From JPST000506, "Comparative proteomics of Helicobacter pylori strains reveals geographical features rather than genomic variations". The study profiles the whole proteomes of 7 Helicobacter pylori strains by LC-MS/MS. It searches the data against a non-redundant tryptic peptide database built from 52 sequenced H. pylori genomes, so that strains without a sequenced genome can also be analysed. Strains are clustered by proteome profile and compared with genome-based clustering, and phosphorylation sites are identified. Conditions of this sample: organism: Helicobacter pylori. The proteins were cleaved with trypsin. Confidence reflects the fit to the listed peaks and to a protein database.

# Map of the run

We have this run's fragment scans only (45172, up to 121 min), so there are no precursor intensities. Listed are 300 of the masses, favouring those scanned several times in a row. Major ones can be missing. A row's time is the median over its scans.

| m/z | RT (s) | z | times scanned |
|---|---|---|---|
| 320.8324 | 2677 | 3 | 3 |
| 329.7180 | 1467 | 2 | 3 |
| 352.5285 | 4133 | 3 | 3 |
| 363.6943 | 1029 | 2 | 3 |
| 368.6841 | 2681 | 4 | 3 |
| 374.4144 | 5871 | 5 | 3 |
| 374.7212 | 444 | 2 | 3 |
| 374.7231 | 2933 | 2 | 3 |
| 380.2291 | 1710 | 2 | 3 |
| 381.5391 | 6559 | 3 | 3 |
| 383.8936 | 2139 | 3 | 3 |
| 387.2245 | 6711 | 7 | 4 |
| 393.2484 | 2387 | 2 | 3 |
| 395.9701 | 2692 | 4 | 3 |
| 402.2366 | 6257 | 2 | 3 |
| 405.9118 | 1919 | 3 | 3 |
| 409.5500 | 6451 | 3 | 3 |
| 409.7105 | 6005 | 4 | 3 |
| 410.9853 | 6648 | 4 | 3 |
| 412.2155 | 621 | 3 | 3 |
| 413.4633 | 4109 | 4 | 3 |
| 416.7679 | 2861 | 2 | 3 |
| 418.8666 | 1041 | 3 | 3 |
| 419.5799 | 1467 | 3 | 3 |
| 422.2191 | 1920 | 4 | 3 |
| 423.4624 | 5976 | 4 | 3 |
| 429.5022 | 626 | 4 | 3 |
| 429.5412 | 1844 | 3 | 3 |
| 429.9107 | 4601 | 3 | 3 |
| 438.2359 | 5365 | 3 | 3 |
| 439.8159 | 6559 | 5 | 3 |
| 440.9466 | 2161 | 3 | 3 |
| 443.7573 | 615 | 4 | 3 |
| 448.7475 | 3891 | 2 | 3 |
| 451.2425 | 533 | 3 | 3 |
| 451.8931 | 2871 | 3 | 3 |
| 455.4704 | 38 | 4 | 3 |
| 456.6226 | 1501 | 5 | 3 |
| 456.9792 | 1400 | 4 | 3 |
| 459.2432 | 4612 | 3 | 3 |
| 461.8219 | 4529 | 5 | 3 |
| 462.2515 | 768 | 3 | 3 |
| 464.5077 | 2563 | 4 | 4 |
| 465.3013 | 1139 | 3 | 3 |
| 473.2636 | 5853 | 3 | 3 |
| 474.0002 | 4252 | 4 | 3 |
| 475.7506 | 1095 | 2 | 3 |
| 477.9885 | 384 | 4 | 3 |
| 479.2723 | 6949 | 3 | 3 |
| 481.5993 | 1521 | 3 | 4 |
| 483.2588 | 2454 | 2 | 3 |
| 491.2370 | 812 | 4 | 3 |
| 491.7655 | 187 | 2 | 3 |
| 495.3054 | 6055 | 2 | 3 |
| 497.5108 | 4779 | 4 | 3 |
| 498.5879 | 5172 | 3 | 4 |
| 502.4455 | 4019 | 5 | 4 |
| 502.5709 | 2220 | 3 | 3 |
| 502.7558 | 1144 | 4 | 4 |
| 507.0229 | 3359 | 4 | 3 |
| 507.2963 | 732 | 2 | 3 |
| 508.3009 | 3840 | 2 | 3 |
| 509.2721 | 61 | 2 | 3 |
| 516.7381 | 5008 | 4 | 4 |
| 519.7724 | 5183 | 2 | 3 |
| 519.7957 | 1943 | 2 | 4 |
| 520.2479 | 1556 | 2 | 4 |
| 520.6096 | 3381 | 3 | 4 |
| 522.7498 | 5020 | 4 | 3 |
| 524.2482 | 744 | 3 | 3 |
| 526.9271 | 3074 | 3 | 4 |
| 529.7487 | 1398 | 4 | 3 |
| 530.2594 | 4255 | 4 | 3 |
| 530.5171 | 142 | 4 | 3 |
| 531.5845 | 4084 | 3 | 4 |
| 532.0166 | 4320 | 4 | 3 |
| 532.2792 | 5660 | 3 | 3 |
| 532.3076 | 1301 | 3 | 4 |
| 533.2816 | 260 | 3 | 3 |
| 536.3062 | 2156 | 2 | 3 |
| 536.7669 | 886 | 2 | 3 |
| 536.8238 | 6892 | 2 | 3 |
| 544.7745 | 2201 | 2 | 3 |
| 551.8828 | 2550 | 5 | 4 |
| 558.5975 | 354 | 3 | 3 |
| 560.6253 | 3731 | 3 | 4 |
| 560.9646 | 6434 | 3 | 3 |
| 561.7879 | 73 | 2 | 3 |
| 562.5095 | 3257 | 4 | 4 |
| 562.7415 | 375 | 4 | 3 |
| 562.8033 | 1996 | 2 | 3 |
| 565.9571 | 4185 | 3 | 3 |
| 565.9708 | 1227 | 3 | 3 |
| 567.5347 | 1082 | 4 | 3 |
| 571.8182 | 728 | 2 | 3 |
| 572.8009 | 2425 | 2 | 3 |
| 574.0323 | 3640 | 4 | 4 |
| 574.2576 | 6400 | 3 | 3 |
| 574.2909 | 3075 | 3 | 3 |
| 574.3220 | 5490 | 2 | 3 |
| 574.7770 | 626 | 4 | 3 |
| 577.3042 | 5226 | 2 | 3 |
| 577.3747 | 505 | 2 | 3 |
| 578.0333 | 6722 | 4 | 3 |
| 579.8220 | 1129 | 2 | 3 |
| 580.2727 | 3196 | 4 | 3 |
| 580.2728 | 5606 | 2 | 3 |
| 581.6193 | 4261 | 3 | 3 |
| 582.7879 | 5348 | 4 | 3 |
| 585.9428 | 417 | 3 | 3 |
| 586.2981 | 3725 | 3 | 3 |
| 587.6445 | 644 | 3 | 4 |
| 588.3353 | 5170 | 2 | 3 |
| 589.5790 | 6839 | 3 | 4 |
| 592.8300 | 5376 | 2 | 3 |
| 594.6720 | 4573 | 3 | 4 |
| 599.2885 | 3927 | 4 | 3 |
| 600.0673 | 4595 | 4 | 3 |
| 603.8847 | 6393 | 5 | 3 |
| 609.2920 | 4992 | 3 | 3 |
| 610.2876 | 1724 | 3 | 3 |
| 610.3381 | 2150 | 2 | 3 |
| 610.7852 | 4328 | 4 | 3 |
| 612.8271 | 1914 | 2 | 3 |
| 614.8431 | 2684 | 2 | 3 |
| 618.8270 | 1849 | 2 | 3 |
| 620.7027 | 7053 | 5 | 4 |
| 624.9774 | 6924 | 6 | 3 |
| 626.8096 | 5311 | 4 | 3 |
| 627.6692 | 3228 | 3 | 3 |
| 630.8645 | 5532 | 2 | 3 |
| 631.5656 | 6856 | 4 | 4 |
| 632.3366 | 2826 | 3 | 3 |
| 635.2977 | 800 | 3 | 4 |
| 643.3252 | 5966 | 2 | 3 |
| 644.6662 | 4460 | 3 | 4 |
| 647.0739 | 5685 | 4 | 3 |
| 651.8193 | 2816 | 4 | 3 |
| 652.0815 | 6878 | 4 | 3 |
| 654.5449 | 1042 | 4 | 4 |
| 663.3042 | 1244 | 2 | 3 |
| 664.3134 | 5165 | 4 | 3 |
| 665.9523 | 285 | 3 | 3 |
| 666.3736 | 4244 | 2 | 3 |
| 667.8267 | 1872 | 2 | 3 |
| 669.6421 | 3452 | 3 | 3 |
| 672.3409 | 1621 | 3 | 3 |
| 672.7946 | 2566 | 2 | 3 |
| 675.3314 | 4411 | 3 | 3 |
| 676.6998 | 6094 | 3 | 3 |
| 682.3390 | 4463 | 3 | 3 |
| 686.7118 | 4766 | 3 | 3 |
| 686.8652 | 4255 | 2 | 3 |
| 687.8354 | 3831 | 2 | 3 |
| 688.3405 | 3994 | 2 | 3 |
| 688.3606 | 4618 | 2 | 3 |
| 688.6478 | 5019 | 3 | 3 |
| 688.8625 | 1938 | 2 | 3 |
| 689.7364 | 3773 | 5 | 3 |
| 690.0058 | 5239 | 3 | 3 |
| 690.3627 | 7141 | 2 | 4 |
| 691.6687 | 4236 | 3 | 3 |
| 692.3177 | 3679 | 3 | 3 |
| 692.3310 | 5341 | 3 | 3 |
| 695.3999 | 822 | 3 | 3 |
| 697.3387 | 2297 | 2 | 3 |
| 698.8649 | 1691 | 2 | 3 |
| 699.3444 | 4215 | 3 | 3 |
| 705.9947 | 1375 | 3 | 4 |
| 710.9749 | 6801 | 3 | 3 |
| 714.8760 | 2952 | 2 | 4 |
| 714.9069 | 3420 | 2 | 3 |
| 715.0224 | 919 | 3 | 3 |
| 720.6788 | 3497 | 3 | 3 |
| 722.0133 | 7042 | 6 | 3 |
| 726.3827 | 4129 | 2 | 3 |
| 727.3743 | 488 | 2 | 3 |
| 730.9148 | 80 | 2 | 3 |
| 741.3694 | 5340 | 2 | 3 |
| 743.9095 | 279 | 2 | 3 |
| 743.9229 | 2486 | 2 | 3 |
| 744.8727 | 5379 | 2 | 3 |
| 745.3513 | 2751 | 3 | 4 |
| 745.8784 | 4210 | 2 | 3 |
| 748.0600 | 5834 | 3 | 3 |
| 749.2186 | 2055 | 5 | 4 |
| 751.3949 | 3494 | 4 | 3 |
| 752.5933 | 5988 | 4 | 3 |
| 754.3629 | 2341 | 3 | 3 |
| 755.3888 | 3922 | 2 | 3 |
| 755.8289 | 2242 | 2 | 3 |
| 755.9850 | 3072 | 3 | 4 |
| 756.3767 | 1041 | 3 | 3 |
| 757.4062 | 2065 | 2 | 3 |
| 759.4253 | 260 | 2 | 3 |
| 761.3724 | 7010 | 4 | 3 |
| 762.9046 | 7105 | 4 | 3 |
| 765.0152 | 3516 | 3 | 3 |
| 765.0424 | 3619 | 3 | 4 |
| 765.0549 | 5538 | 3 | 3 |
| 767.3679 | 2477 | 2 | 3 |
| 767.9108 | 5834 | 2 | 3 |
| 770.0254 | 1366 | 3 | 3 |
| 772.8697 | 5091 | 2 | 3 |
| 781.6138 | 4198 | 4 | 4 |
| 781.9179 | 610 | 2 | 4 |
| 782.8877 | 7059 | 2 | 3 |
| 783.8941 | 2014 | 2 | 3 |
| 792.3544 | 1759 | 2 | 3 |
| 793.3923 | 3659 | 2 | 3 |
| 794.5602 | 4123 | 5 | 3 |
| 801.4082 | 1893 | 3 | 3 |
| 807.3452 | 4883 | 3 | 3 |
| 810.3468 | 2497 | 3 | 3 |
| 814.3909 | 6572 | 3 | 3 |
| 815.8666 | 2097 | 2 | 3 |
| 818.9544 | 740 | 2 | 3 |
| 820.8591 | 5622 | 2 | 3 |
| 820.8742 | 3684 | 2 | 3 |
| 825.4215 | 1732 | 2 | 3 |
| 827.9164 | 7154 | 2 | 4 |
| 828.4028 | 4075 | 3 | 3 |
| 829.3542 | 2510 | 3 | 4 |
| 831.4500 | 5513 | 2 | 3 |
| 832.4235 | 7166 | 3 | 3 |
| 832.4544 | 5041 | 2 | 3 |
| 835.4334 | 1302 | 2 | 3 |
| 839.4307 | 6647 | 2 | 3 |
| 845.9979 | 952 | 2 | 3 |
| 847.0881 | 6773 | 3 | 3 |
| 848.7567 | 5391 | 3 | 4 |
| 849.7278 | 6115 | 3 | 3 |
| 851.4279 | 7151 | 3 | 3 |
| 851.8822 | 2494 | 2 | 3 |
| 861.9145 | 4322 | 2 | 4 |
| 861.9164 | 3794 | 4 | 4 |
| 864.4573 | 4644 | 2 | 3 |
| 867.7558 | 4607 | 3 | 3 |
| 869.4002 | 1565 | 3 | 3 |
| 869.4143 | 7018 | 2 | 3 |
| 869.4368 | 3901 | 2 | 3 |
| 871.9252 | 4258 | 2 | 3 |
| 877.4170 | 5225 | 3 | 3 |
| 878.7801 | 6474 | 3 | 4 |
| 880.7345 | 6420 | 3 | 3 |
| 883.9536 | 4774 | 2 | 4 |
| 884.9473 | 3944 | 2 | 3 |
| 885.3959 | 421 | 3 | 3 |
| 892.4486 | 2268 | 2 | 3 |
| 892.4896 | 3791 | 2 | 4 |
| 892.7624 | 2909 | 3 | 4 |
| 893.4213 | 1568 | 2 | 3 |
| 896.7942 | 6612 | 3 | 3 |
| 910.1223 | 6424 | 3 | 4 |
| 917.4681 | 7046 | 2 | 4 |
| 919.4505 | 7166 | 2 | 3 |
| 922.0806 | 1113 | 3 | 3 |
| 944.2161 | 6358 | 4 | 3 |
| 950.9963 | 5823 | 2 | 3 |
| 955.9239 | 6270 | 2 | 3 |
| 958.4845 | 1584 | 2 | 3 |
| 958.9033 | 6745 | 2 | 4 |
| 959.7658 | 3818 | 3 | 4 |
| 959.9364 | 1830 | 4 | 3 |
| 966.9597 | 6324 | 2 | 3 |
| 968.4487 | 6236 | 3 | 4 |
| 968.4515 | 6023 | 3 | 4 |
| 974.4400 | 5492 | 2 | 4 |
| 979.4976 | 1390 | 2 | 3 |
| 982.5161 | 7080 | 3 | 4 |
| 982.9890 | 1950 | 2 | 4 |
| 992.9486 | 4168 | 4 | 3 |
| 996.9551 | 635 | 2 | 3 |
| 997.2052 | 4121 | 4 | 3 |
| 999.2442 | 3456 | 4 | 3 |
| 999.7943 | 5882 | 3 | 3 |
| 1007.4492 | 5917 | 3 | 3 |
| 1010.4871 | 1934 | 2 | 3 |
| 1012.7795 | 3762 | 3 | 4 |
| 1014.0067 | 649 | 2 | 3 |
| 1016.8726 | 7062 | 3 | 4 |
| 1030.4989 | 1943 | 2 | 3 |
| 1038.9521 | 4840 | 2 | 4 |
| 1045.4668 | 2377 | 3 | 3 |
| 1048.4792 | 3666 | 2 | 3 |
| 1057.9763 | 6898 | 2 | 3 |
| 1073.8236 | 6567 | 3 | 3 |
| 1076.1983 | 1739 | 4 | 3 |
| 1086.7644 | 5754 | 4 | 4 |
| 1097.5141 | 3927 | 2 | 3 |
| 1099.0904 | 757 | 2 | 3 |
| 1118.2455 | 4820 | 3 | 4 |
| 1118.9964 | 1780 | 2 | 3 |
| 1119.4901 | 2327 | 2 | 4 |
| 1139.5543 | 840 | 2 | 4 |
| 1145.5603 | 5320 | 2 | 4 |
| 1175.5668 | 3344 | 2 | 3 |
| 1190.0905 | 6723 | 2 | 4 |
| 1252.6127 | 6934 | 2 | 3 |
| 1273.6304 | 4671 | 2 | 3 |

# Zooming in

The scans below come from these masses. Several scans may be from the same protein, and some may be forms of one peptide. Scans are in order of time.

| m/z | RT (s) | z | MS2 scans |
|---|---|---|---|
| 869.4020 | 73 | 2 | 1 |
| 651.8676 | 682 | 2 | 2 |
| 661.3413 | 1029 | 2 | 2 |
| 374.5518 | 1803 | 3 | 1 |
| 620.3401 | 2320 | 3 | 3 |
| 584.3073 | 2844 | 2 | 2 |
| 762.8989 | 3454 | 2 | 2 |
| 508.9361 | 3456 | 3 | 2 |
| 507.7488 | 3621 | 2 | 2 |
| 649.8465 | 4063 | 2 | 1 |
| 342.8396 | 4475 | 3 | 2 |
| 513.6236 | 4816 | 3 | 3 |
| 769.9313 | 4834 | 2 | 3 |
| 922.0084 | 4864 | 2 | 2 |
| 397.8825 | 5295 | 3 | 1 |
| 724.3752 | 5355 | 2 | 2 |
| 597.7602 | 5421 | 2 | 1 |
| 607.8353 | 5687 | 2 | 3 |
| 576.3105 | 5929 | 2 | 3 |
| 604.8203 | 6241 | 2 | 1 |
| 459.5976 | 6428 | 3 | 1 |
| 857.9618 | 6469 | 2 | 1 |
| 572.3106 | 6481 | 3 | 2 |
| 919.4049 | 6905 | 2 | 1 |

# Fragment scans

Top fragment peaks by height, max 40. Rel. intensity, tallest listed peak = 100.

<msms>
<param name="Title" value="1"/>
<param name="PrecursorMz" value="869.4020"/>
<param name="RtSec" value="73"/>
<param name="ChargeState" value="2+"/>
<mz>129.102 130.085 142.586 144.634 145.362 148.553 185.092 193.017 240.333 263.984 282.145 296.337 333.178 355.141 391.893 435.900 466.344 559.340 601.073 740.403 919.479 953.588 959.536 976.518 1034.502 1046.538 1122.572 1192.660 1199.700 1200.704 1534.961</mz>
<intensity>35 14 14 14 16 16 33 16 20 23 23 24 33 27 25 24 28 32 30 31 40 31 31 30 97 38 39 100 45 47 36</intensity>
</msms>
Proposed peptide: none found

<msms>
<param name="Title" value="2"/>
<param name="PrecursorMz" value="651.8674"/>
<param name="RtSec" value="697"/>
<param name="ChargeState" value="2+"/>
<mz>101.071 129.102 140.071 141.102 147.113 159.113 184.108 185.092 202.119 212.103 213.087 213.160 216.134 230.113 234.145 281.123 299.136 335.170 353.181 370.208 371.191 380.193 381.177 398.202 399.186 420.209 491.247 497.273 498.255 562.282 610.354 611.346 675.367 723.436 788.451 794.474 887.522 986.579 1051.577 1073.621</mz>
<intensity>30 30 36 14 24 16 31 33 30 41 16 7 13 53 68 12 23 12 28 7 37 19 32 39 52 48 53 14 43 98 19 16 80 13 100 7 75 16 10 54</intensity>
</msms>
Proposed peptide: QTSVVLLAAGESK
Estimated confidence: 0.99
Protein: Bifunctional enzyme IspD/IspF (ispDF, A0A7K1NYU4)
Marked peaks: 788.451 y8, 562.282 y6, 675.367 y7, 887.522 y9, 234.145 y2, 1073.621 y11, 230.113 b2, 491.247 y5, 399.186 b4-NH3, 420.209 y4, 498.255 b5-NH3, 212.103 b2-H2O, 398.202 b4-H2O, 129.102 y1-H2O, 202.119 a2, 101.071 a1, 147.113 y1, 299.136 b3-H2O, 610.354 b6-H2O, 213.087 b2-NH3, 986.579 y10, 611.346 b6-NH3, 497.273 b5-H2O, 216.134 y2-H2O, 723.436 b7-H2O, 1051.577 b11-H2O, 794.474 b8-H2O, 213.160 internal VL

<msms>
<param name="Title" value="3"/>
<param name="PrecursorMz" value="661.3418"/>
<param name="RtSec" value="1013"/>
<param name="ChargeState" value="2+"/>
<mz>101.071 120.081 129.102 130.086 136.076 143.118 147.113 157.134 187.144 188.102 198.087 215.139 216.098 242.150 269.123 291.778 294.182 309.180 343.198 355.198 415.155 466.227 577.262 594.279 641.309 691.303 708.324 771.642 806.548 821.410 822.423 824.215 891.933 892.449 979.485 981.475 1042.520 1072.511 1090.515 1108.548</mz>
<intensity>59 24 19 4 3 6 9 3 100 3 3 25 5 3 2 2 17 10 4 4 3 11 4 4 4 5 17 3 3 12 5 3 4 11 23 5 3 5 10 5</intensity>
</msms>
Proposed peptide: TLQSALNQGDFK
Estimated confidence: 0.99
Protein: Bifunctional enzyme IspD/IspF (ispDF, A0A7K1NYU4)
Marked peaks: 187.144 a2, 101.071 Q immonium, 215.139 b2, 120.081 F immonium, 979.485 y9, 129.102 y1-H2O, 708.324 y6, 294.182 y2, 821.410 y7, 466.227 y4, 892.449 y8, 1090.515 y10-NH3, 147.113 y1, 216.098 internal QS, 691.303 y6-NH3, 130.086 y1-NH3, 577.262 y5-NH3, 594.279 y5, 343.198 b3, 242.150 internal LQ, 415.155 internal NQGD, 188.102 internal QS-CO, 198.087 internal QS-H2O

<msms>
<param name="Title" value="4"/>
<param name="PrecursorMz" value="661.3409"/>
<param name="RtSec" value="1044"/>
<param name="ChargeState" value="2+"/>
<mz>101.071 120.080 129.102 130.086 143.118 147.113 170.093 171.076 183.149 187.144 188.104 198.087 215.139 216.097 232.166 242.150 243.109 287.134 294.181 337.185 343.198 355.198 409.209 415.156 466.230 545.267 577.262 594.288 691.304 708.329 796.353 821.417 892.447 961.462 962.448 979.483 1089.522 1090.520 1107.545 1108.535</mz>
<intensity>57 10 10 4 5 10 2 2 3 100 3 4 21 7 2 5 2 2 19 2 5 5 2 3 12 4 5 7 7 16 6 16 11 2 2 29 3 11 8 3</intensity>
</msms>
Same precursor as scan 3. The peaks in common include scan 3's y1, y2, y4, y5, y6, y7, y8 and y9.
Proposed peptide: TLQSALNQGDFK
Estimated confidence: 0.99
Protein: Bifunctional enzyme IspD/IspF (ispDF, A0A7K1NYU4)
Marked peaks: 187.144 a2, 101.071 Q immonium, 979.483 y9, 215.139 b2, 294.181 y2, 708.329 y6, 821.417 y7, 466.230 y4, 892.447 y8, 1090.520 y10-NH3, 147.113 y1, 129.102 y1-H2O, 120.080 F immonium, 1107.545 y10, 594.288 y5, 216.097 internal QS, 691.304 y6-NH3, 242.150 internal LQ, 343.198 b3, 577.262 y5-NH3, 130.086 y1-NH3, 198.087 internal QS-H2O, 545.267 y10-H2O^2, 1089.522 y10-H2O, 415.156 internal NQGD, 188.104 internal QS-CO, 962.448 y9-NH3, 243.109 internal NQ, 409.209 y3, 287.134 internal QSA

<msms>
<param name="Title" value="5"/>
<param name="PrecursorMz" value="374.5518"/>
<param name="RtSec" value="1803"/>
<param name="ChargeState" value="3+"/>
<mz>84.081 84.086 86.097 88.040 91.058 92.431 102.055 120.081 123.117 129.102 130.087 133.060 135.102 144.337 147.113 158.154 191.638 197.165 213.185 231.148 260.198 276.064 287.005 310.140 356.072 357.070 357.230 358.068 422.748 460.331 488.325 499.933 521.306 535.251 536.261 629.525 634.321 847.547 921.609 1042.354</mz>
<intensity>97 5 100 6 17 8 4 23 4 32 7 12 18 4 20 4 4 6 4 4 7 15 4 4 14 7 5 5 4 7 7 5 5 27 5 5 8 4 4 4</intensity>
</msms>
Proposed peptide: KVFLVDC(+57.02)LK
Estimated confidence: 0.98
Protein: Pyruvate flavodoxin oxidoreductase subunit gamma (EC574_06535, A0A0L0PJ26)
Marked peaks: 86.097 L/I immonium, 84.081 K-NH3 immonium, 129.102 y1-H2O, 535.251 y4, 120.081 F immonium, 147.113 y1, 634.321 y5, 260.198 y2, 488.325 b4, 130.087 y1-NH3, 460.331 a4, 88.040 D immonium, 357.230 b3-H2O

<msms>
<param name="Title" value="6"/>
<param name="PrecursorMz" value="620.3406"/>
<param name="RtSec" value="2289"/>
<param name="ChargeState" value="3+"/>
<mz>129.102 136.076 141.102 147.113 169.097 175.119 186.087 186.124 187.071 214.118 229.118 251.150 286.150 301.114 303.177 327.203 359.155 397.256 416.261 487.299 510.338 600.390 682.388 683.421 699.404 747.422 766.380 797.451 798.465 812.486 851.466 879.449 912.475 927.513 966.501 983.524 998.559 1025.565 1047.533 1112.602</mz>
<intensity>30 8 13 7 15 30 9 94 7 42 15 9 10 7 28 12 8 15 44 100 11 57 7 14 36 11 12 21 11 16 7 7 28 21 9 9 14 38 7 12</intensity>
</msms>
Proposed peptide: KLTQEVIDANM(+15.99)LAIQR
Estimated confidence: 0.99
Protein: Pyruvate flavodoxin oxidoreductase subunit gamma (EC574_06535, A0A0L0PJ26)
Marked peaks: 487.299 y4, 600.390 y5, 416.261 y3, 699.404 b6, 175.119 y1, 303.177 y2, 927.513 b8, 812.486 b7, 229.118 internal EV, 683.421 y6-CH4SO, 998.559 b9, 1112.602 b10, 747.422 y6, 286.150 y2-NH3, 186.087 internal AN, 983.524 y9-CH4SO, 359.155 internal TQE, 1047.533 y9, 301.114 internal DAN, 187.071 internal DA

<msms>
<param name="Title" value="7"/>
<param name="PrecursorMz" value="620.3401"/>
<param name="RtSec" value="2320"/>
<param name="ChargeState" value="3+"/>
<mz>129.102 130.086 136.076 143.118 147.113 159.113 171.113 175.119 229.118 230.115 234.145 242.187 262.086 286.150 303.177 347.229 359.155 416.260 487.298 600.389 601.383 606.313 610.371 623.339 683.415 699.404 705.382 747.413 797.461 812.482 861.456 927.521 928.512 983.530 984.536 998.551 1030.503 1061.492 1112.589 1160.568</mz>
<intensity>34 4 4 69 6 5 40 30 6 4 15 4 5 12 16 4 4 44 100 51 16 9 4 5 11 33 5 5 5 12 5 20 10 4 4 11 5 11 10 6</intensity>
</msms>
Same precursor as scan 6. Recurring here: scan 6's b9, b10, y1, y2, y3, y4, y5 and y6.
Proposed peptide: KLTQEVIDANM(+15.99)LAIQR
Estimated confidence: 0.99
Protein: Pyruvate flavodoxin oxidoreductase subunit gamma (EC574_06535, A0A0L0PJ26)
Marked peaks: 487.298 y4, 600.389 y5, 416.260 y3, 699.404 b6, 175.119 y1, 927.521 b8, 303.177 y2, 812.482 b7, 286.150 y2-NH3, 683.415 y6-CH4SO, 998.551 b9, 1112.589 b10, 229.118 internal EV, 1030.503 y9-NH3, 797.461 y7-CH4SO, 747.413 y6, 262.086 internal NM(+15.99), 861.456 y7, 359.155 internal TQE, 242.187 b2, 984.536 y9-CH4SO+i, 230.115 internal TQ, 983.530 y9-CH4SO

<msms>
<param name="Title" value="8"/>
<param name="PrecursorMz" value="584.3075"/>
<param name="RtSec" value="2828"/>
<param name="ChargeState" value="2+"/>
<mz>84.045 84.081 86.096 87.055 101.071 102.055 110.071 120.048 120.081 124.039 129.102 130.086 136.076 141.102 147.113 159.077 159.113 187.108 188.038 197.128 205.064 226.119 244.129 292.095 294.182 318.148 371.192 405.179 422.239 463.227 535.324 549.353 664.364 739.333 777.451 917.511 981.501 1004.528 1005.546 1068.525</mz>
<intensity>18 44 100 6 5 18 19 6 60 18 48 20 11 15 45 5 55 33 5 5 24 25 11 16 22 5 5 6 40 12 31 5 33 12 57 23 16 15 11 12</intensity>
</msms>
Proposed peptide: VSGM(+15.99)LEIGAFK
Estimated confidence: 0.99
Protein: Pyruvate flavodoxin oxidoreductase subunit gamma (EC574_06535, A0A0L0PJ26)
Marked peaks: 86.096 L/I immonium, 120.081 F immonium, 777.451 y7, 159.113 a2, 129.102 y1-H2O, 147.113 y1, 84.081 K-NH3 immonium, 422.239 y4, 187.108 b2, 664.364 y6, 535.324 y5, 226.119 b3-H2O, 205.064 internal GM(+15.99), 917.511 y9-CH4SO, 294.182 y2, 130.086 y1-NH3, 84.045 E-H2O immonium, 102.055 E immonium, 292.095 internal SGM(+15.99), 981.501 y9, 244.129 b3, 405.179 internal SGM(+15.99)L, 371.192 internal EIGA, 318.148 internal GM(+15.99)L

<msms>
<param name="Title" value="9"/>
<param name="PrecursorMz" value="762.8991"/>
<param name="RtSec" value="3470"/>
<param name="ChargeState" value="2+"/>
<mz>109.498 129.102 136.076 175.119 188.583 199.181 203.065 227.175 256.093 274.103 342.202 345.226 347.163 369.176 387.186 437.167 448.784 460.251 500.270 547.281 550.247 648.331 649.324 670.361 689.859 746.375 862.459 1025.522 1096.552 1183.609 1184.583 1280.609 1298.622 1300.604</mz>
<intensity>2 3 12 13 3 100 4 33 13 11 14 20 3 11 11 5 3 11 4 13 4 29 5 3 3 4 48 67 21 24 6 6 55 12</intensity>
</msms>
Proposed peptide: IIDSAYTLTSDVAR
Estimated confidence: 0.65
Next best: IIDSAYTITSDVAR 0.35
The sequence fits with Ile and with Leu.
Protein: Bifunctional enzyme IspD/IspF (ispDF, A0A7K1NYU4)
Marked peaks for the first candidate: 199.181 a2, 1025.522 y9, 1298.622 y12, 862.459 y8, 227.175 b2, 648.331 y6, 1183.609 y11, 1096.552 y10, 345.226 y3, 342.202 b3, 256.093 internal DSA-H2O, 175.119 y1, 547.281 y5, 136.076 Y immonium, 387.186 internal IDSA, 274.103 internal DSA, 460.251 y4, 1280.609 y12-H2O, 437.167 internal DSAY, 203.065 internal DS, 500.270 b5, 746.375 b7-H2O

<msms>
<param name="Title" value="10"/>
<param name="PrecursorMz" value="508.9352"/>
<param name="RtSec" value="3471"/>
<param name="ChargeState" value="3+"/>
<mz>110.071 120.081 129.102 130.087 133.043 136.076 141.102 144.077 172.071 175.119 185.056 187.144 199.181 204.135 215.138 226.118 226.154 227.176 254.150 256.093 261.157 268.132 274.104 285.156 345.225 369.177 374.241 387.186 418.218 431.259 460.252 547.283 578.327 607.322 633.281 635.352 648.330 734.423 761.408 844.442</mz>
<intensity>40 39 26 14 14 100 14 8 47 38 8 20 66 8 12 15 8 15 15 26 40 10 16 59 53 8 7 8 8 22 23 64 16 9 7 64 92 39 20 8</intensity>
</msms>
Proposed peptide: IIDSAYTLTSDVAR
Estimated confidence: 0.65
Next best: IIDSAYTITSDVAR 0.35
The sequence fits with Ile and with Leu.
Protein: Bifunctional enzyme IspD/IspF (ispDF, A0A7K1NYU4)
Marked peaks for the first candidate: 136.076 Y immonium, 648.330 y6, 199.181 a2, 547.283 y5, 345.225 y3, 175.119 y1, 256.093 internal DSA-H2O, 460.252 y4, 187.144 internal TL-CO, 761.408 y7, 274.104 internal DSA, 227.176 b2, 215.138 internal TL, 387.186 internal IDSA

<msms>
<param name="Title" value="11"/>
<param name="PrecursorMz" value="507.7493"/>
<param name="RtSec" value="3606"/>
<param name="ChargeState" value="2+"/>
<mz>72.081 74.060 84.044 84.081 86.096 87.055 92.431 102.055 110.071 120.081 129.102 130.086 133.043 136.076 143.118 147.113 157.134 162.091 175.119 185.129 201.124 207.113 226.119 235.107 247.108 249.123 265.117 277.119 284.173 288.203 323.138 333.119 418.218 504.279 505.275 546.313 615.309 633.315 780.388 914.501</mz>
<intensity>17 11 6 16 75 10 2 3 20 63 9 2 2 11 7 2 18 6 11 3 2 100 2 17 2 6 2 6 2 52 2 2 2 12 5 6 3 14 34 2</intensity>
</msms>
Proposed peptide: SFFETDLR
Estimated confidence: 0.99
Protein: Phenylalanine--tRNA ligase alpha subunit (pheS, P56146)
Marked peaks: 207.113 a2, 86.096 L/I immonium, 120.081 F immonium, 288.203 y2, 780.388 y6, 235.107 b2, 633.315 y5, 504.279 y4, 74.060 T immonium, 175.119 y1, 84.044 E-H2O immonium, 277.119 internal FE, 249.123 internal FE-CO, 615.309 y5-H2O, 102.055 E immonium

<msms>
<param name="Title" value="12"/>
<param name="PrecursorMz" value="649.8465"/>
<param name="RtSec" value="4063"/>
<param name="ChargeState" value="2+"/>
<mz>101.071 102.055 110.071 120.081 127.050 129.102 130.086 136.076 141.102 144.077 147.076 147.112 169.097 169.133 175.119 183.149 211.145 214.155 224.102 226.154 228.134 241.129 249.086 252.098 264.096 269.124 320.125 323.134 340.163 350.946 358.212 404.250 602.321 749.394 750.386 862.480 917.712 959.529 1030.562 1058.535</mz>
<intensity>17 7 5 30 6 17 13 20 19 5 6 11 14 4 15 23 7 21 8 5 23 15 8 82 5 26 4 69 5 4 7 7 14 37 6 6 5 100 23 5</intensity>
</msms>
Proposed peptide: unassigned

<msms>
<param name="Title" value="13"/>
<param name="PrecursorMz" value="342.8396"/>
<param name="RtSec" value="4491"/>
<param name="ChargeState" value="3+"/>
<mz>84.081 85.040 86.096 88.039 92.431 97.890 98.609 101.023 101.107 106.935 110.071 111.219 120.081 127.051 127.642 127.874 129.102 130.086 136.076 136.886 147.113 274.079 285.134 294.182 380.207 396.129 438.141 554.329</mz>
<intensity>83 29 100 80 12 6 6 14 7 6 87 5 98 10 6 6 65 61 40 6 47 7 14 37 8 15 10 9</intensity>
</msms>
Proposed peptide: unknown

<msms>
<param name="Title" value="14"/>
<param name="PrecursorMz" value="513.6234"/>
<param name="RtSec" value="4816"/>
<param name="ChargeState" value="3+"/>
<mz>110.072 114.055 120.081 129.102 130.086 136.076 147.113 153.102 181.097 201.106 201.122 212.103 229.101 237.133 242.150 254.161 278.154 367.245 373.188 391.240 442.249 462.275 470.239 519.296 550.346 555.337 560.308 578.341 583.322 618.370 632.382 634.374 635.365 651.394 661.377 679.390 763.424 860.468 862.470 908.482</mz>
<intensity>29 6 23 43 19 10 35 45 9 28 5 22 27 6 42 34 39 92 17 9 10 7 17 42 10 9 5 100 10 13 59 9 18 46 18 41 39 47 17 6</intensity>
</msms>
Proposed peptide: RPIPNTPMLGALMK
Estimated confidence: 0.99
Protein: Pyruvate flavodoxin oxidoreductase subunit gamma (EC574_06535, A0A0L0PJ26)
Marked peaks: 578.341 b5, 367.245 b3, 632.382 y6, 860.468 y8, 651.394 a6, 129.102 y1-H2O, 519.296 y5, 242.150 internal LGA, 679.390 b6, 278.154 y2, 763.424 y7, 147.113 y1, 254.161 b2, 201.106 internal PM-CO, 229.101 internal PM, 212.103 internal PN, 130.086 y1-NH3, 661.377 b6-H2O, 373.188 internal MLGA, 550.346 a5, 391.240 y3, 462.275 y4, 237.133 b2-NH3

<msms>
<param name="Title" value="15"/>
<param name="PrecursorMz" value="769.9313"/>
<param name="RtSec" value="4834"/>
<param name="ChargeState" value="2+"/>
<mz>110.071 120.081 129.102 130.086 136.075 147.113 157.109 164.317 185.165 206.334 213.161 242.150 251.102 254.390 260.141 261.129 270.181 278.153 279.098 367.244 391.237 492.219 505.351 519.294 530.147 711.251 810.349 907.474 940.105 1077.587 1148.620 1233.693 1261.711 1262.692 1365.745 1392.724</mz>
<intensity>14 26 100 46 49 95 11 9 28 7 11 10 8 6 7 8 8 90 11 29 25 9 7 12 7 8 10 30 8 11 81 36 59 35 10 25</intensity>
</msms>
Same neutral mass as scan 14, at another charge and at about the same time. The peaks in common include that scan's b3, y1, y2, y3 and y5.
Proposed peptide: RPIPNTPMLGALMK
Estimated confidence: 0.99
Protein: Pyruvate flavodoxin oxidoreductase subunit gamma (EC574_06535, A0A0L0PJ26)
Marked peaks: 129.102 y1-H2O, 147.113 y1, 278.153 y2, 1148.620 b11, 1261.711 b12, 130.086 y1-NH3, 907.474 b8, 367.244 b3, 391.237 y3, 519.294 y5, 1077.587 b10, 242.150 internal LGA, 261.129 y2-NH3, 260.141 y2-H2O

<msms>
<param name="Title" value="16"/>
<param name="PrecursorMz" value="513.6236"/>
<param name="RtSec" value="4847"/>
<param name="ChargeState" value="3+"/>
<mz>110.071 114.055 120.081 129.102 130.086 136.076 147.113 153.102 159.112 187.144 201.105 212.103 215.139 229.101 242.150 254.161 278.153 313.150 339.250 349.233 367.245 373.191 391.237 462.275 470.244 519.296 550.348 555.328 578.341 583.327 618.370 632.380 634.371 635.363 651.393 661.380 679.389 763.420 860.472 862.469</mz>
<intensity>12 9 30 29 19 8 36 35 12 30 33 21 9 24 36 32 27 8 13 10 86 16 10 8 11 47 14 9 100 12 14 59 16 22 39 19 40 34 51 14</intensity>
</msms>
Same precursor as scan 14. Shared peaks include scan 14's y1, y2, y3, y4, y5, y6, y7 and y8.
Proposed peptide: RPIPNTPMLGALMK
Estimated confidence: 0.99
Protein: Pyruvate flavodoxin oxidoreductase subunit gamma (EC574_06535, A0A0L0PJ26)
Marked peaks: 578.341 b5, 367.245 b3, 632.380 y6, 860.472 y8, 519.296 y5, 679.389 b6, 651.393 a6, 147.113 y1, 242.150 internal LGA, 763.420 y7, 201.105 internal PM-CO, 254.161 b2, 129.102 y1-H2O, 278.153 y2, 229.101 internal PM, 212.103 internal PN, 661.380 b6-H2O, 130.086 y1-NH3, 373.191 internal MLGA, 550.348 a5, 339.250 a3, 583.327 internal PMLGAL, 470.244 internal PMLGA, 349.233 b3-H2O, 391.237 y3, 462.275 y4, 313.150 internal PNT

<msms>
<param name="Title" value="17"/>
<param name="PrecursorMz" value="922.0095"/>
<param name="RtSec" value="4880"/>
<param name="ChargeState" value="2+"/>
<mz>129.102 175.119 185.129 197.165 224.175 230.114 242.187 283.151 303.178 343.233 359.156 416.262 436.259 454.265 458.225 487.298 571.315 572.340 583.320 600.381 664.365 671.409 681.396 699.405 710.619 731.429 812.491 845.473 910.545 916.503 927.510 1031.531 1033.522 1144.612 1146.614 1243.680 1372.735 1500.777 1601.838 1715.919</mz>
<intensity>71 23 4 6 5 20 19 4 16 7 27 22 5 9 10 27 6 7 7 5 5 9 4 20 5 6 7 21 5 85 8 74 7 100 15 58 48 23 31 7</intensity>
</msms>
Against scan 7, the neutral mass is about 15.99 Da lighter. The peaks in common include that scan's b6, b7, b8, y1, y2, y3, y4 and y5. Moved by the same mass: scan 7's y6 to 731.429, y7 to 845.473.
Proposed peptide: KLTQEVIDANMLAIQR
Estimated confidence: 0.99
Protein: Pyruvate flavodoxin oxidoreductase subunit gamma (EC574_06535, A0A0L0PJ26)
Marked peaks: 1144.612 y10, 916.503 y8, 1031.531 y9, 1243.680 y11, 1372.735 y12, 1601.838 y14, 359.156 internal TQE, 487.298 y4, 175.119 y1, 1500.777 y13, 416.262 y3, 845.473 y7, 230.114 internal TQ, 699.405 b6, 242.187 b2, 303.178 y2, 458.225 internal TQEV, 671.409 a6, 454.265 b4-NH3, 927.510 b8, 343.233 b3, 583.320 b5-NH3, 812.491 b7, 731.429 y6, 600.381 y5, 224.175 b2-H2O, 185.129 internal LA, 681.396 b6-H2O

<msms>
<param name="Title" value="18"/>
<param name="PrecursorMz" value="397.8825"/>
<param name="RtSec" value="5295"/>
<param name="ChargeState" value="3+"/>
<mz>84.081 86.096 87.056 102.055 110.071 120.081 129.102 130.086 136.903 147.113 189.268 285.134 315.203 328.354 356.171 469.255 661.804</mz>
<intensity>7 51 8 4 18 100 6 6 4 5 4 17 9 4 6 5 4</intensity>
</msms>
Proposed peptide: HFALFFNPAK
Estimated confidence: 0.99
Protein: Bifunctional enzyme IspD/IspF (ispDF, A0A7K1NYU4)
Marked peaks: 120.081 F immonium, 86.096 L/I immonium, 110.071 H immonium, 285.134 b2, 315.203 y3, 87.056 N immonium, 84.081 K-NH3 immonium, 129.102 y1-H2O, 356.171 b3, 130.086 y1-NH3, 147.113 y1, 469.255 b4

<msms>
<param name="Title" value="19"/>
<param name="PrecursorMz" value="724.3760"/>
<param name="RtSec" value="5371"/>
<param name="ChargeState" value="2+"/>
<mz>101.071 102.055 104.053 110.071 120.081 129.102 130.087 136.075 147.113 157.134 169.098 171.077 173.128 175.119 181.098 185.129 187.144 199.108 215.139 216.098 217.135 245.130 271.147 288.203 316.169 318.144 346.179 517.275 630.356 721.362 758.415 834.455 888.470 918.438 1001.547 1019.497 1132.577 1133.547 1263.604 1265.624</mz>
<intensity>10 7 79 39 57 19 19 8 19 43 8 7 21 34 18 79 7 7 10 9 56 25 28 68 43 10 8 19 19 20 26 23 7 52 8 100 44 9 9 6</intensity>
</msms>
Proposed peptide: LAMLTC(+57.02)QINDLR
Estimated confidence: 0.99
Protein: Phenylalanine--tRNA ligase alpha subunit (pheS, P56146)
Marked peaks: 1019.497 y8, 185.129 b2, 104.053 M immonium, 288.203 y2, 217.135 internal ML-CO, 918.438 y7, 1132.577 y9, 316.169 b3, 157.134 a2, 175.119 y1, 758.415 y6, 245.130 internal ML, 630.356 y5, 517.275 y4, 215.139 internal LT, 101.071 Q immonium, 346.179 internal MLT, 187.144 internal LT-CO

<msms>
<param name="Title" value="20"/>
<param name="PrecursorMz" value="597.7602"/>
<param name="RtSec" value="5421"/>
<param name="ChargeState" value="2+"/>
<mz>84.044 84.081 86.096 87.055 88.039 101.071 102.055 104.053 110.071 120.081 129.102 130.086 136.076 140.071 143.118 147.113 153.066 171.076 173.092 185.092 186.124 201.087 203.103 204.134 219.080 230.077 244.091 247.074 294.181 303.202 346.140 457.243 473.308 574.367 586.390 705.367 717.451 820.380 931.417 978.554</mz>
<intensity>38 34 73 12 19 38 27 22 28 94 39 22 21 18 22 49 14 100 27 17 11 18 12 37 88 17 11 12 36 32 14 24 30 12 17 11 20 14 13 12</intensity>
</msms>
Proposed peptide: DMQDTFYFK
Estimated confidence: 0.99
Protein: Phenylalanine--tRNA ligase alpha subunit (pheS, P56146)
Marked peaks: 120.081 F immonium, 219.080 a2, 147.113 y1, 129.102 y1-H2O, 84.044 Q-NH3 immonium, 101.071 Q immonium, 294.181 y2, 84.081 K-NH3 immonium, 457.243 y3, 104.053 M immonium, 130.086 y1-NH3, 136.076 Y immonium, 88.039 a1, 820.380 y6, 931.417 y7-NH3, 247.074 b2

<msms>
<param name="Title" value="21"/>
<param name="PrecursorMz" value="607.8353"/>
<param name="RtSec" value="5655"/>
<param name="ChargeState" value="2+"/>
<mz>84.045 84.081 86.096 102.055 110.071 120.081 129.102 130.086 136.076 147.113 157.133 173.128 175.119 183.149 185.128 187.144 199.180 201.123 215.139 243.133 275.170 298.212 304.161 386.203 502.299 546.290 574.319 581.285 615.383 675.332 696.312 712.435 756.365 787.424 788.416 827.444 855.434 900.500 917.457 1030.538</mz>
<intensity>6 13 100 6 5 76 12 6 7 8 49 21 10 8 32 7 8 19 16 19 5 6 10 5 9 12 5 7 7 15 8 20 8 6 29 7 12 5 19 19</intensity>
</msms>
Proposed peptide: AIIELELEER
Estimated confidence: 0.50
Next best: AILELELEER 0.50
The sequence fits with Ile and with Leu.
Protein: Phenylalanine--tRNA ligase alpha subunit (pheS, P56146)
Marked peaks for the first candidate: 86.096 L/I immonium, 157.133 a2, 185.128 b2, 788.416 y6, 917.457 y7, 243.133 internal IE, 1030.538 y8, 215.139 internal IE-CO, 675.332 y5, 546.290 y4, 175.119 y1, 304.161 y2, 298.212 b3, 102.055 E immonium, 84.045 E-H2O immonium

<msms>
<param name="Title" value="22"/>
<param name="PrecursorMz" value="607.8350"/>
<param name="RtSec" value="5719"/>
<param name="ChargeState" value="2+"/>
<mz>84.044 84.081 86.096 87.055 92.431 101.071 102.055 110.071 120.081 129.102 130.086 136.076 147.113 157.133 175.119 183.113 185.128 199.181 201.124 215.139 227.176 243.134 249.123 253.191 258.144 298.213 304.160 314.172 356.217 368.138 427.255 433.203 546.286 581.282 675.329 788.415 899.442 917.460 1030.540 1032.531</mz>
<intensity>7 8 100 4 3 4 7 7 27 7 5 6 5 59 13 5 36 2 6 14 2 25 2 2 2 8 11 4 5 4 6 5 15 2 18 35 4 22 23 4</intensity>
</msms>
Proposed peptide: AIIELELEER
Estimated confidence: 0.50
Next best: AILELELEER 0.50
The sequence fits with Ile and with Leu.
Protein: Phenylalanine--tRNA ligase alpha subunit (pheS, P56146)
Marked peaks for the first candidate: 86.096 L/I immonium, 157.133 a2, 185.128 b2, 788.415 y6, 243.134 internal IE, 1030.540 y8, 917.460 y7, 675.329 y5, 546.286 y4, 215.139 internal IE-CO, 175.119 y1, 304.160 y2, 298.213 b3, 84.044 E-H2O immonium, 102.055 E immonium, 427.255 b4, 433.203 y3, 356.217 internal IIE, 899.442 y7-H2O, 199.181 internal II-CO, 227.176 internal II

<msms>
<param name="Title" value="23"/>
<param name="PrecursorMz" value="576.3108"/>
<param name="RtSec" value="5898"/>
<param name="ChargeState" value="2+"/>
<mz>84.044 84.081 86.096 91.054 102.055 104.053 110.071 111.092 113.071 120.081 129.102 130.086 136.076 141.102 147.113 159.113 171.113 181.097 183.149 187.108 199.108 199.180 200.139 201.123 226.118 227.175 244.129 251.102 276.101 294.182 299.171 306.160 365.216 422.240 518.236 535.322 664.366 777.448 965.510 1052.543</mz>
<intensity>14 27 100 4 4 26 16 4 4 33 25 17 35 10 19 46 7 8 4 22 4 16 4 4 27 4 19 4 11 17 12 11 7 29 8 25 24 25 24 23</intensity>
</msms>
Compared with scan 8, the neutral mass is about 15.99 Da lighter. The peaks in common include that scan's b2, b3, y1, y2, y4, y5, y6 and y7. Shifted by that mass: that scan's y9 to 965.510.
Proposed peptide: VSGMLEIGAFK
Estimated confidence: 0.99
Protein: Pyruvate flavodoxin oxidoreductase subunit gamma (EC574_06535, A0A0L0PJ26)
Marked peaks: 86.096 L/I immonium, 159.113 a2, 120.081 F immonium, 422.240 y4, 226.118 b3-H2O, 84.081 K-NH3 immonium, 104.053 M immonium, 129.102 y1-H2O, 777.448 y7, 535.322 y5, 965.510 y9, 664.366 y6, 1052.543 y10, 187.108 b2, 244.129 b3, 147.113 y1, 294.182 y2, 130.086 y1-NH3, 84.044 E-H2O immonium, 276.101 internal SGM, 171.113 internal IG, 365.216 y3, 102.055 E immonium

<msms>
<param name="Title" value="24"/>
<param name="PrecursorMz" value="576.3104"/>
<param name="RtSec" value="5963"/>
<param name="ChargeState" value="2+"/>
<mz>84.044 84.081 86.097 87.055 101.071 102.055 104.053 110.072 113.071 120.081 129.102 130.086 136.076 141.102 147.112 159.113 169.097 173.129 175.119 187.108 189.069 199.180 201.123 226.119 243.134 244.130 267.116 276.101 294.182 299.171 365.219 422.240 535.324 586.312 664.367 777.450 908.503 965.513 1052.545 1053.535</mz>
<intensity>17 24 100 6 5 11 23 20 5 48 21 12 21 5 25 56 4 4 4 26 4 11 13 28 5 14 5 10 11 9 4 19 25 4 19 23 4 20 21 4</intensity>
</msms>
The same precursor as scan 23. Shared peaks include that scan's y2, y3, y4, y5, y6, y7, y9 and y10.
Proposed peptide: VSGMLEIGAFK
Estimated confidence: 0.99
Protein: Pyruvate flavodoxin oxidoreductase subunit gamma (EC574_06535, A0A0L0PJ26)
Marked peaks: 86.097 L/I immonium, 159.113 a2, 120.081 F immonium, 226.119 b3-H2O, 187.108 b2, 147.112 y1, 535.324 y5, 84.081 K-NH3 immonium, 777.450 y7, 104.053 M immonium, 1052.545 y10, 129.102 y1-H2O, 965.513 y9, 664.367 y6, 422.240 y4, 84.044 E-H2O immonium, 244.130 b3, 130.086 y1-NH3, 294.182 y2, 102.055 E immonium, 276.101 internal SGM, 243.134 internal LE, 169.097 b2-H2O, 189.069 internal GM, 365.219 y3

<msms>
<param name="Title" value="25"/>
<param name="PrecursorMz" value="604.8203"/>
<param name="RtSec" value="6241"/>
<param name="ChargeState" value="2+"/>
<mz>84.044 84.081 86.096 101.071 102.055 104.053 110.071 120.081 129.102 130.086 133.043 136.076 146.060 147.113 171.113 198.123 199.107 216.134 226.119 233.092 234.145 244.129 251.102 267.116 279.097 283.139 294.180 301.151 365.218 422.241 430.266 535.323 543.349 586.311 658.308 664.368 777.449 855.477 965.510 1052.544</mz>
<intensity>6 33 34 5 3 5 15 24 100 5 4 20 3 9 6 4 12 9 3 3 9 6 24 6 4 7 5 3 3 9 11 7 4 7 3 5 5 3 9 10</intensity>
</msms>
Relative to scan 23, this peptide measures about 57.02 Da heavier. Recurring here: scan 23's y2, y3, y4, y5, y6, y7, y9 and y10. Shifted by that mass: scan 23's b2 to 244.129, b3 to 301.151.
Proposed peptide: (+57.02)-VSGMLEIGAFK
Estimated confidence: 0.85
Protein: Pyruvate flavodoxin oxidoreductase subunit gamma (EC574_06535, A0A0L0PJ26)
Marked peaks: 129.102 a1, 86.096 L/I immonium, 84.081 K-NH3 immonium, 120.081 F immonium, 1052.544 y10, 965.510 y9, 147.113 y1, 216.134 a2, 422.241 y4, 535.323 y5, 283.139 b3-H2O, 171.113 internal IG, 84.044 E-H2O immonium, 244.129 b2, 777.449 y7, 130.086 y1-NH3, 104.053 M immonium, 294.180 y2, 664.368 y6, 226.119 b2-H2O, 102.055 E immonium, 365.218 y3, 301.151 b3

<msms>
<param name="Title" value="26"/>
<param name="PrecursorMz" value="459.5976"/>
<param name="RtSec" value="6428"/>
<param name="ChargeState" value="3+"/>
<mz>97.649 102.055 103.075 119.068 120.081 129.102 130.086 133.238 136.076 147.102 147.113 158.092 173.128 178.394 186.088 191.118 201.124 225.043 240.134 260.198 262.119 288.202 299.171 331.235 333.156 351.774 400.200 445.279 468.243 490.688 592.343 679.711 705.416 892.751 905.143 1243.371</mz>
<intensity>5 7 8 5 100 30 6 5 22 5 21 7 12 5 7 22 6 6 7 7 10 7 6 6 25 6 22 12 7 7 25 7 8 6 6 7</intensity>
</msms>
Proposed peptide: EKIDVSLFNAIK
Estimated confidence: 0.99
Protein: Phenylalanine--tRNA ligase alpha subunit (pheS, P56146)
Marked peaks: 120.081 F immonium, 129.102 y1-H2O, 592.343 y5, 333.156 internal FNA, 147.113 y1, 445.279 y4, 173.128 internal SL-CO, 262.119 internal FN, 705.416 y6, 260.198 y2, 468.243 b4-H2O, 102.055 a1, 240.134 b2-H2O, 158.092 internal NA-CO, 186.088 internal NA, 299.171 internal NAI, 331.235 y3, 201.124 internal SL, 130.086 y1-NH3

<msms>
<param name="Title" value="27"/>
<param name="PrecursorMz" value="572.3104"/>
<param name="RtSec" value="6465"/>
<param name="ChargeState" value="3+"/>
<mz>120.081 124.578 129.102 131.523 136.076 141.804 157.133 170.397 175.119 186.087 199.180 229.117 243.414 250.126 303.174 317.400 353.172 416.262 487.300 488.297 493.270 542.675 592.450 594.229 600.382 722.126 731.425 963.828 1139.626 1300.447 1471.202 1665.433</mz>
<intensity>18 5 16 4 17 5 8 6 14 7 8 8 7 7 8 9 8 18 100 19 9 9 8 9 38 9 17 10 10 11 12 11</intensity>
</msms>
Compared with scan 17, this peptide measures about 128.10 Da lighter. The peaks in common include that scan's y1, y2, y3, y4, y5 and y6.
Proposed peptide: LTQEVIDANMLAIQR
Estimated confidence: 0.90
Protein: Pyruvate flavodoxin oxidoreductase subunit gamma (EC574_06535, A0A0L0PJ26)
Marked peaks: 487.300 y4, 600.382 y5, 416.262 y3, 731.425 y6, 175.119 y1, 229.117 internal EV, 303.174 y2, 186.087 internal AN

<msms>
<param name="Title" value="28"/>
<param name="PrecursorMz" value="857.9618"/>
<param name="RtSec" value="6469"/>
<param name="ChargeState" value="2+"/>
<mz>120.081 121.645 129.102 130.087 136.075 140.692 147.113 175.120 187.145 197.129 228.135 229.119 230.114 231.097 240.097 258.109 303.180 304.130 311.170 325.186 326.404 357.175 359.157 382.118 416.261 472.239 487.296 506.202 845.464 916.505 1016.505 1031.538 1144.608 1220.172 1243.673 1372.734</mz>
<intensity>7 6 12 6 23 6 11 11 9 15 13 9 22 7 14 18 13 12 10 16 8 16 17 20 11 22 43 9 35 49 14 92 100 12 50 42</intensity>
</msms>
The same neutral mass as scan 27, in a different charge state and at about the same time. The peaks in common include that scan's y1, y2, y3 and y4.
Proposed peptide: LTQEVIDANMLAIQR
Estimated confidence: 0.99
Protein: Pyruvate flavodoxin oxidoreductase subunit gamma (EC574_06535, A0A0L0PJ26)
Marked peaks: 1144.608 y10, 1031.538 y9, 1243.673 y11, 916.505 y8, 487.296 y4, 1372.734 y12, 845.464 y7, 230.114 internal TQ, 472.239 b4, 258.109 internal QE, 359.157 internal TQE, 325.186 b3-H2O, 357.175 internal QEV, 197.129 b2-H2O, 240.097 internal QE-H2O, 303.180 y2, 175.120 y1, 416.261 y3, 187.145 a2, 229.119 internal EV

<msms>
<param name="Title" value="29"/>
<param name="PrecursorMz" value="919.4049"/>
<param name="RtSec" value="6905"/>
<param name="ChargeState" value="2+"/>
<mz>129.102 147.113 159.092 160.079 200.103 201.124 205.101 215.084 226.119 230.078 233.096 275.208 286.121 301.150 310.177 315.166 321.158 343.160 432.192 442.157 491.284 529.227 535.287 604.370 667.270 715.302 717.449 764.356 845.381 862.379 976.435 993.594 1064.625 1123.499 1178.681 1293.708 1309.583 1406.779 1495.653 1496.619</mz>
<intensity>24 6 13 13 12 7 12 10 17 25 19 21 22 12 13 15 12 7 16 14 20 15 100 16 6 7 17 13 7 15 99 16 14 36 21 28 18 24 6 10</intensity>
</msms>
Proposed peptide: GGDIGEWFPDNDPQYK
Estimated confidence: 0.99
Protein: Bifunctional enzyme IspD/IspF (ispDF, A0A7K1NYU4)
Marked peaks: 535.287 y4, 976.435 y8, 1123.499 y9, 230.078 b3, 129.102 y1-H2O, 1309.583 y10, 226.119 internal PQ, 862.379 b8, 529.227 b6, 315.166 a4, 442.157 internal PDND, 159.092 W immonium, 764.356 y6, 310.177 y2, 343.160 b4, 715.302 b7, 147.113 y1, 1495.653 y12, 667.270 internal PDNDPQ
Likely co-fragmented peptide: MTAQLDNAYILLTDKK, charge 2, m/z 919.49; its peaks: 233.096 b2, 275.208 y2, 432.192 b4, 491.284 y4, 604.370 y5, 717.449 y6, 845.381 b8, 993.594 y8, 1178.681 y10, 1293.708 y11

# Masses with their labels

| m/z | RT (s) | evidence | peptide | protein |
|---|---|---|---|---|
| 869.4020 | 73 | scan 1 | not assigned | - |
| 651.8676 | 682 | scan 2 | QTSVVLLAAGESK | ispDF |
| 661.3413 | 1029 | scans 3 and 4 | TLQSALNQGDFK | ispDF |
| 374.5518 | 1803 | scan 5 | KVFLVDC(+57.02)LK | Pyruvate flavodoxin oxidoreductase subunit gamma (A0A0L0PJ26) |
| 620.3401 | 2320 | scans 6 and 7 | KLTQEVIDANM(+15.99)LAIQR | Pyruvate flavodoxin oxidoreductase subunit gamma (A0A0L0PJ26) |
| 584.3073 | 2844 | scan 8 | VSGM(+15.99)LEIGAFK | Pyruvate flavodoxin oxidoreductase subunit gamma (A0A0L0PJ26) |
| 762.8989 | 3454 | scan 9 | IIDSAYTLTSDVAR (I or L uncertain) | ispDF |
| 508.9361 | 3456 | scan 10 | IIDSAYTLTSDVAR (I or L uncertain) | ispDF |
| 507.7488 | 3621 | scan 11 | SFFETDLR | pheS |
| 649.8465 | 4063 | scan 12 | not assigned | - |
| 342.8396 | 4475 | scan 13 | not assigned | - |
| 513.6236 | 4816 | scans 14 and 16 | RPIPNTPMLGALMK | Pyruvate flavodoxin oxidoreductase subunit gamma (A0A0L0PJ26) |
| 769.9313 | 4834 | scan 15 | RPIPNTPMLGALMK | Pyruvate flavodoxin oxidoreductase subunit gamma (A0A0L0PJ26) |
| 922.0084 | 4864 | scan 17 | KLTQEVIDANMLAIQR | Pyruvate flavodoxin oxidoreductase subunit gamma (A0A0L0PJ26) |
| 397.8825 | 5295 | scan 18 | HFALFFNPAK | ispDF |
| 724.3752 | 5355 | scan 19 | LAMLTC(+57.02)QINDLR | pheS |
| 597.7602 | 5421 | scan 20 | DMQDTFYFK | pheS |
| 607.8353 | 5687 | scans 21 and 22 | AIIELELEER (I or L uncertain) | pheS |
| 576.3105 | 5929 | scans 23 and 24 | VSGMLEIGAFK | Pyruvate flavodoxin oxidoreductase subunit gamma (A0A0L0PJ26) |
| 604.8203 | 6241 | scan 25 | (+57.02)-VSGMLEIGAFK | Pyruvate flavodoxin oxidoreductase subunit gamma (A0A0L0PJ26) |
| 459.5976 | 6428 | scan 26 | EKIDVSLFNAIK | pheS |
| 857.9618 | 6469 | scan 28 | LTQEVIDANMLAIQR | Pyruvate flavodoxin oxidoreductase subunit gamma (A0A0L0PJ26) |
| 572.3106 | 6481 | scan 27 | LTQEVIDANMLAIQR | Pyruvate flavodoxin oxidoreductase subunit gamma (A0A0L0PJ26) |
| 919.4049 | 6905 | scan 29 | GGDIGEWFPDNDPQYK | ispDF |

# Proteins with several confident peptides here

- Scans 2, 3, 4, 9, 10, 18 and 29: 5 peptides of Bifunctional enzyme IspD/IspF (ispDF, A0A7K1NYU4). These scans cover residues 35-47, 120-133, 191-202, 236-245 and 300-315 of its 406 residues.
- Scans 5, 6, 7, 8, 14, 15, 16, 17, 23, 24, 25, 27 and 28: 5 peptides of Pyruvate flavodoxin oxidoreductase subunit gamma (EC574_06535, A0A0L0PJ26). These scans cover residues 115-123, 131-155 and 165-180 of its 186 residues.
- Scans 11, 19, 20, 21, 22 and 26: 5 peptides of Phenylalanine--tRNA ligase alpha subunit (pheS, P56146). These scans cover residues 70-79, 83-94, 145-153 and 304-323 of its 328 residues.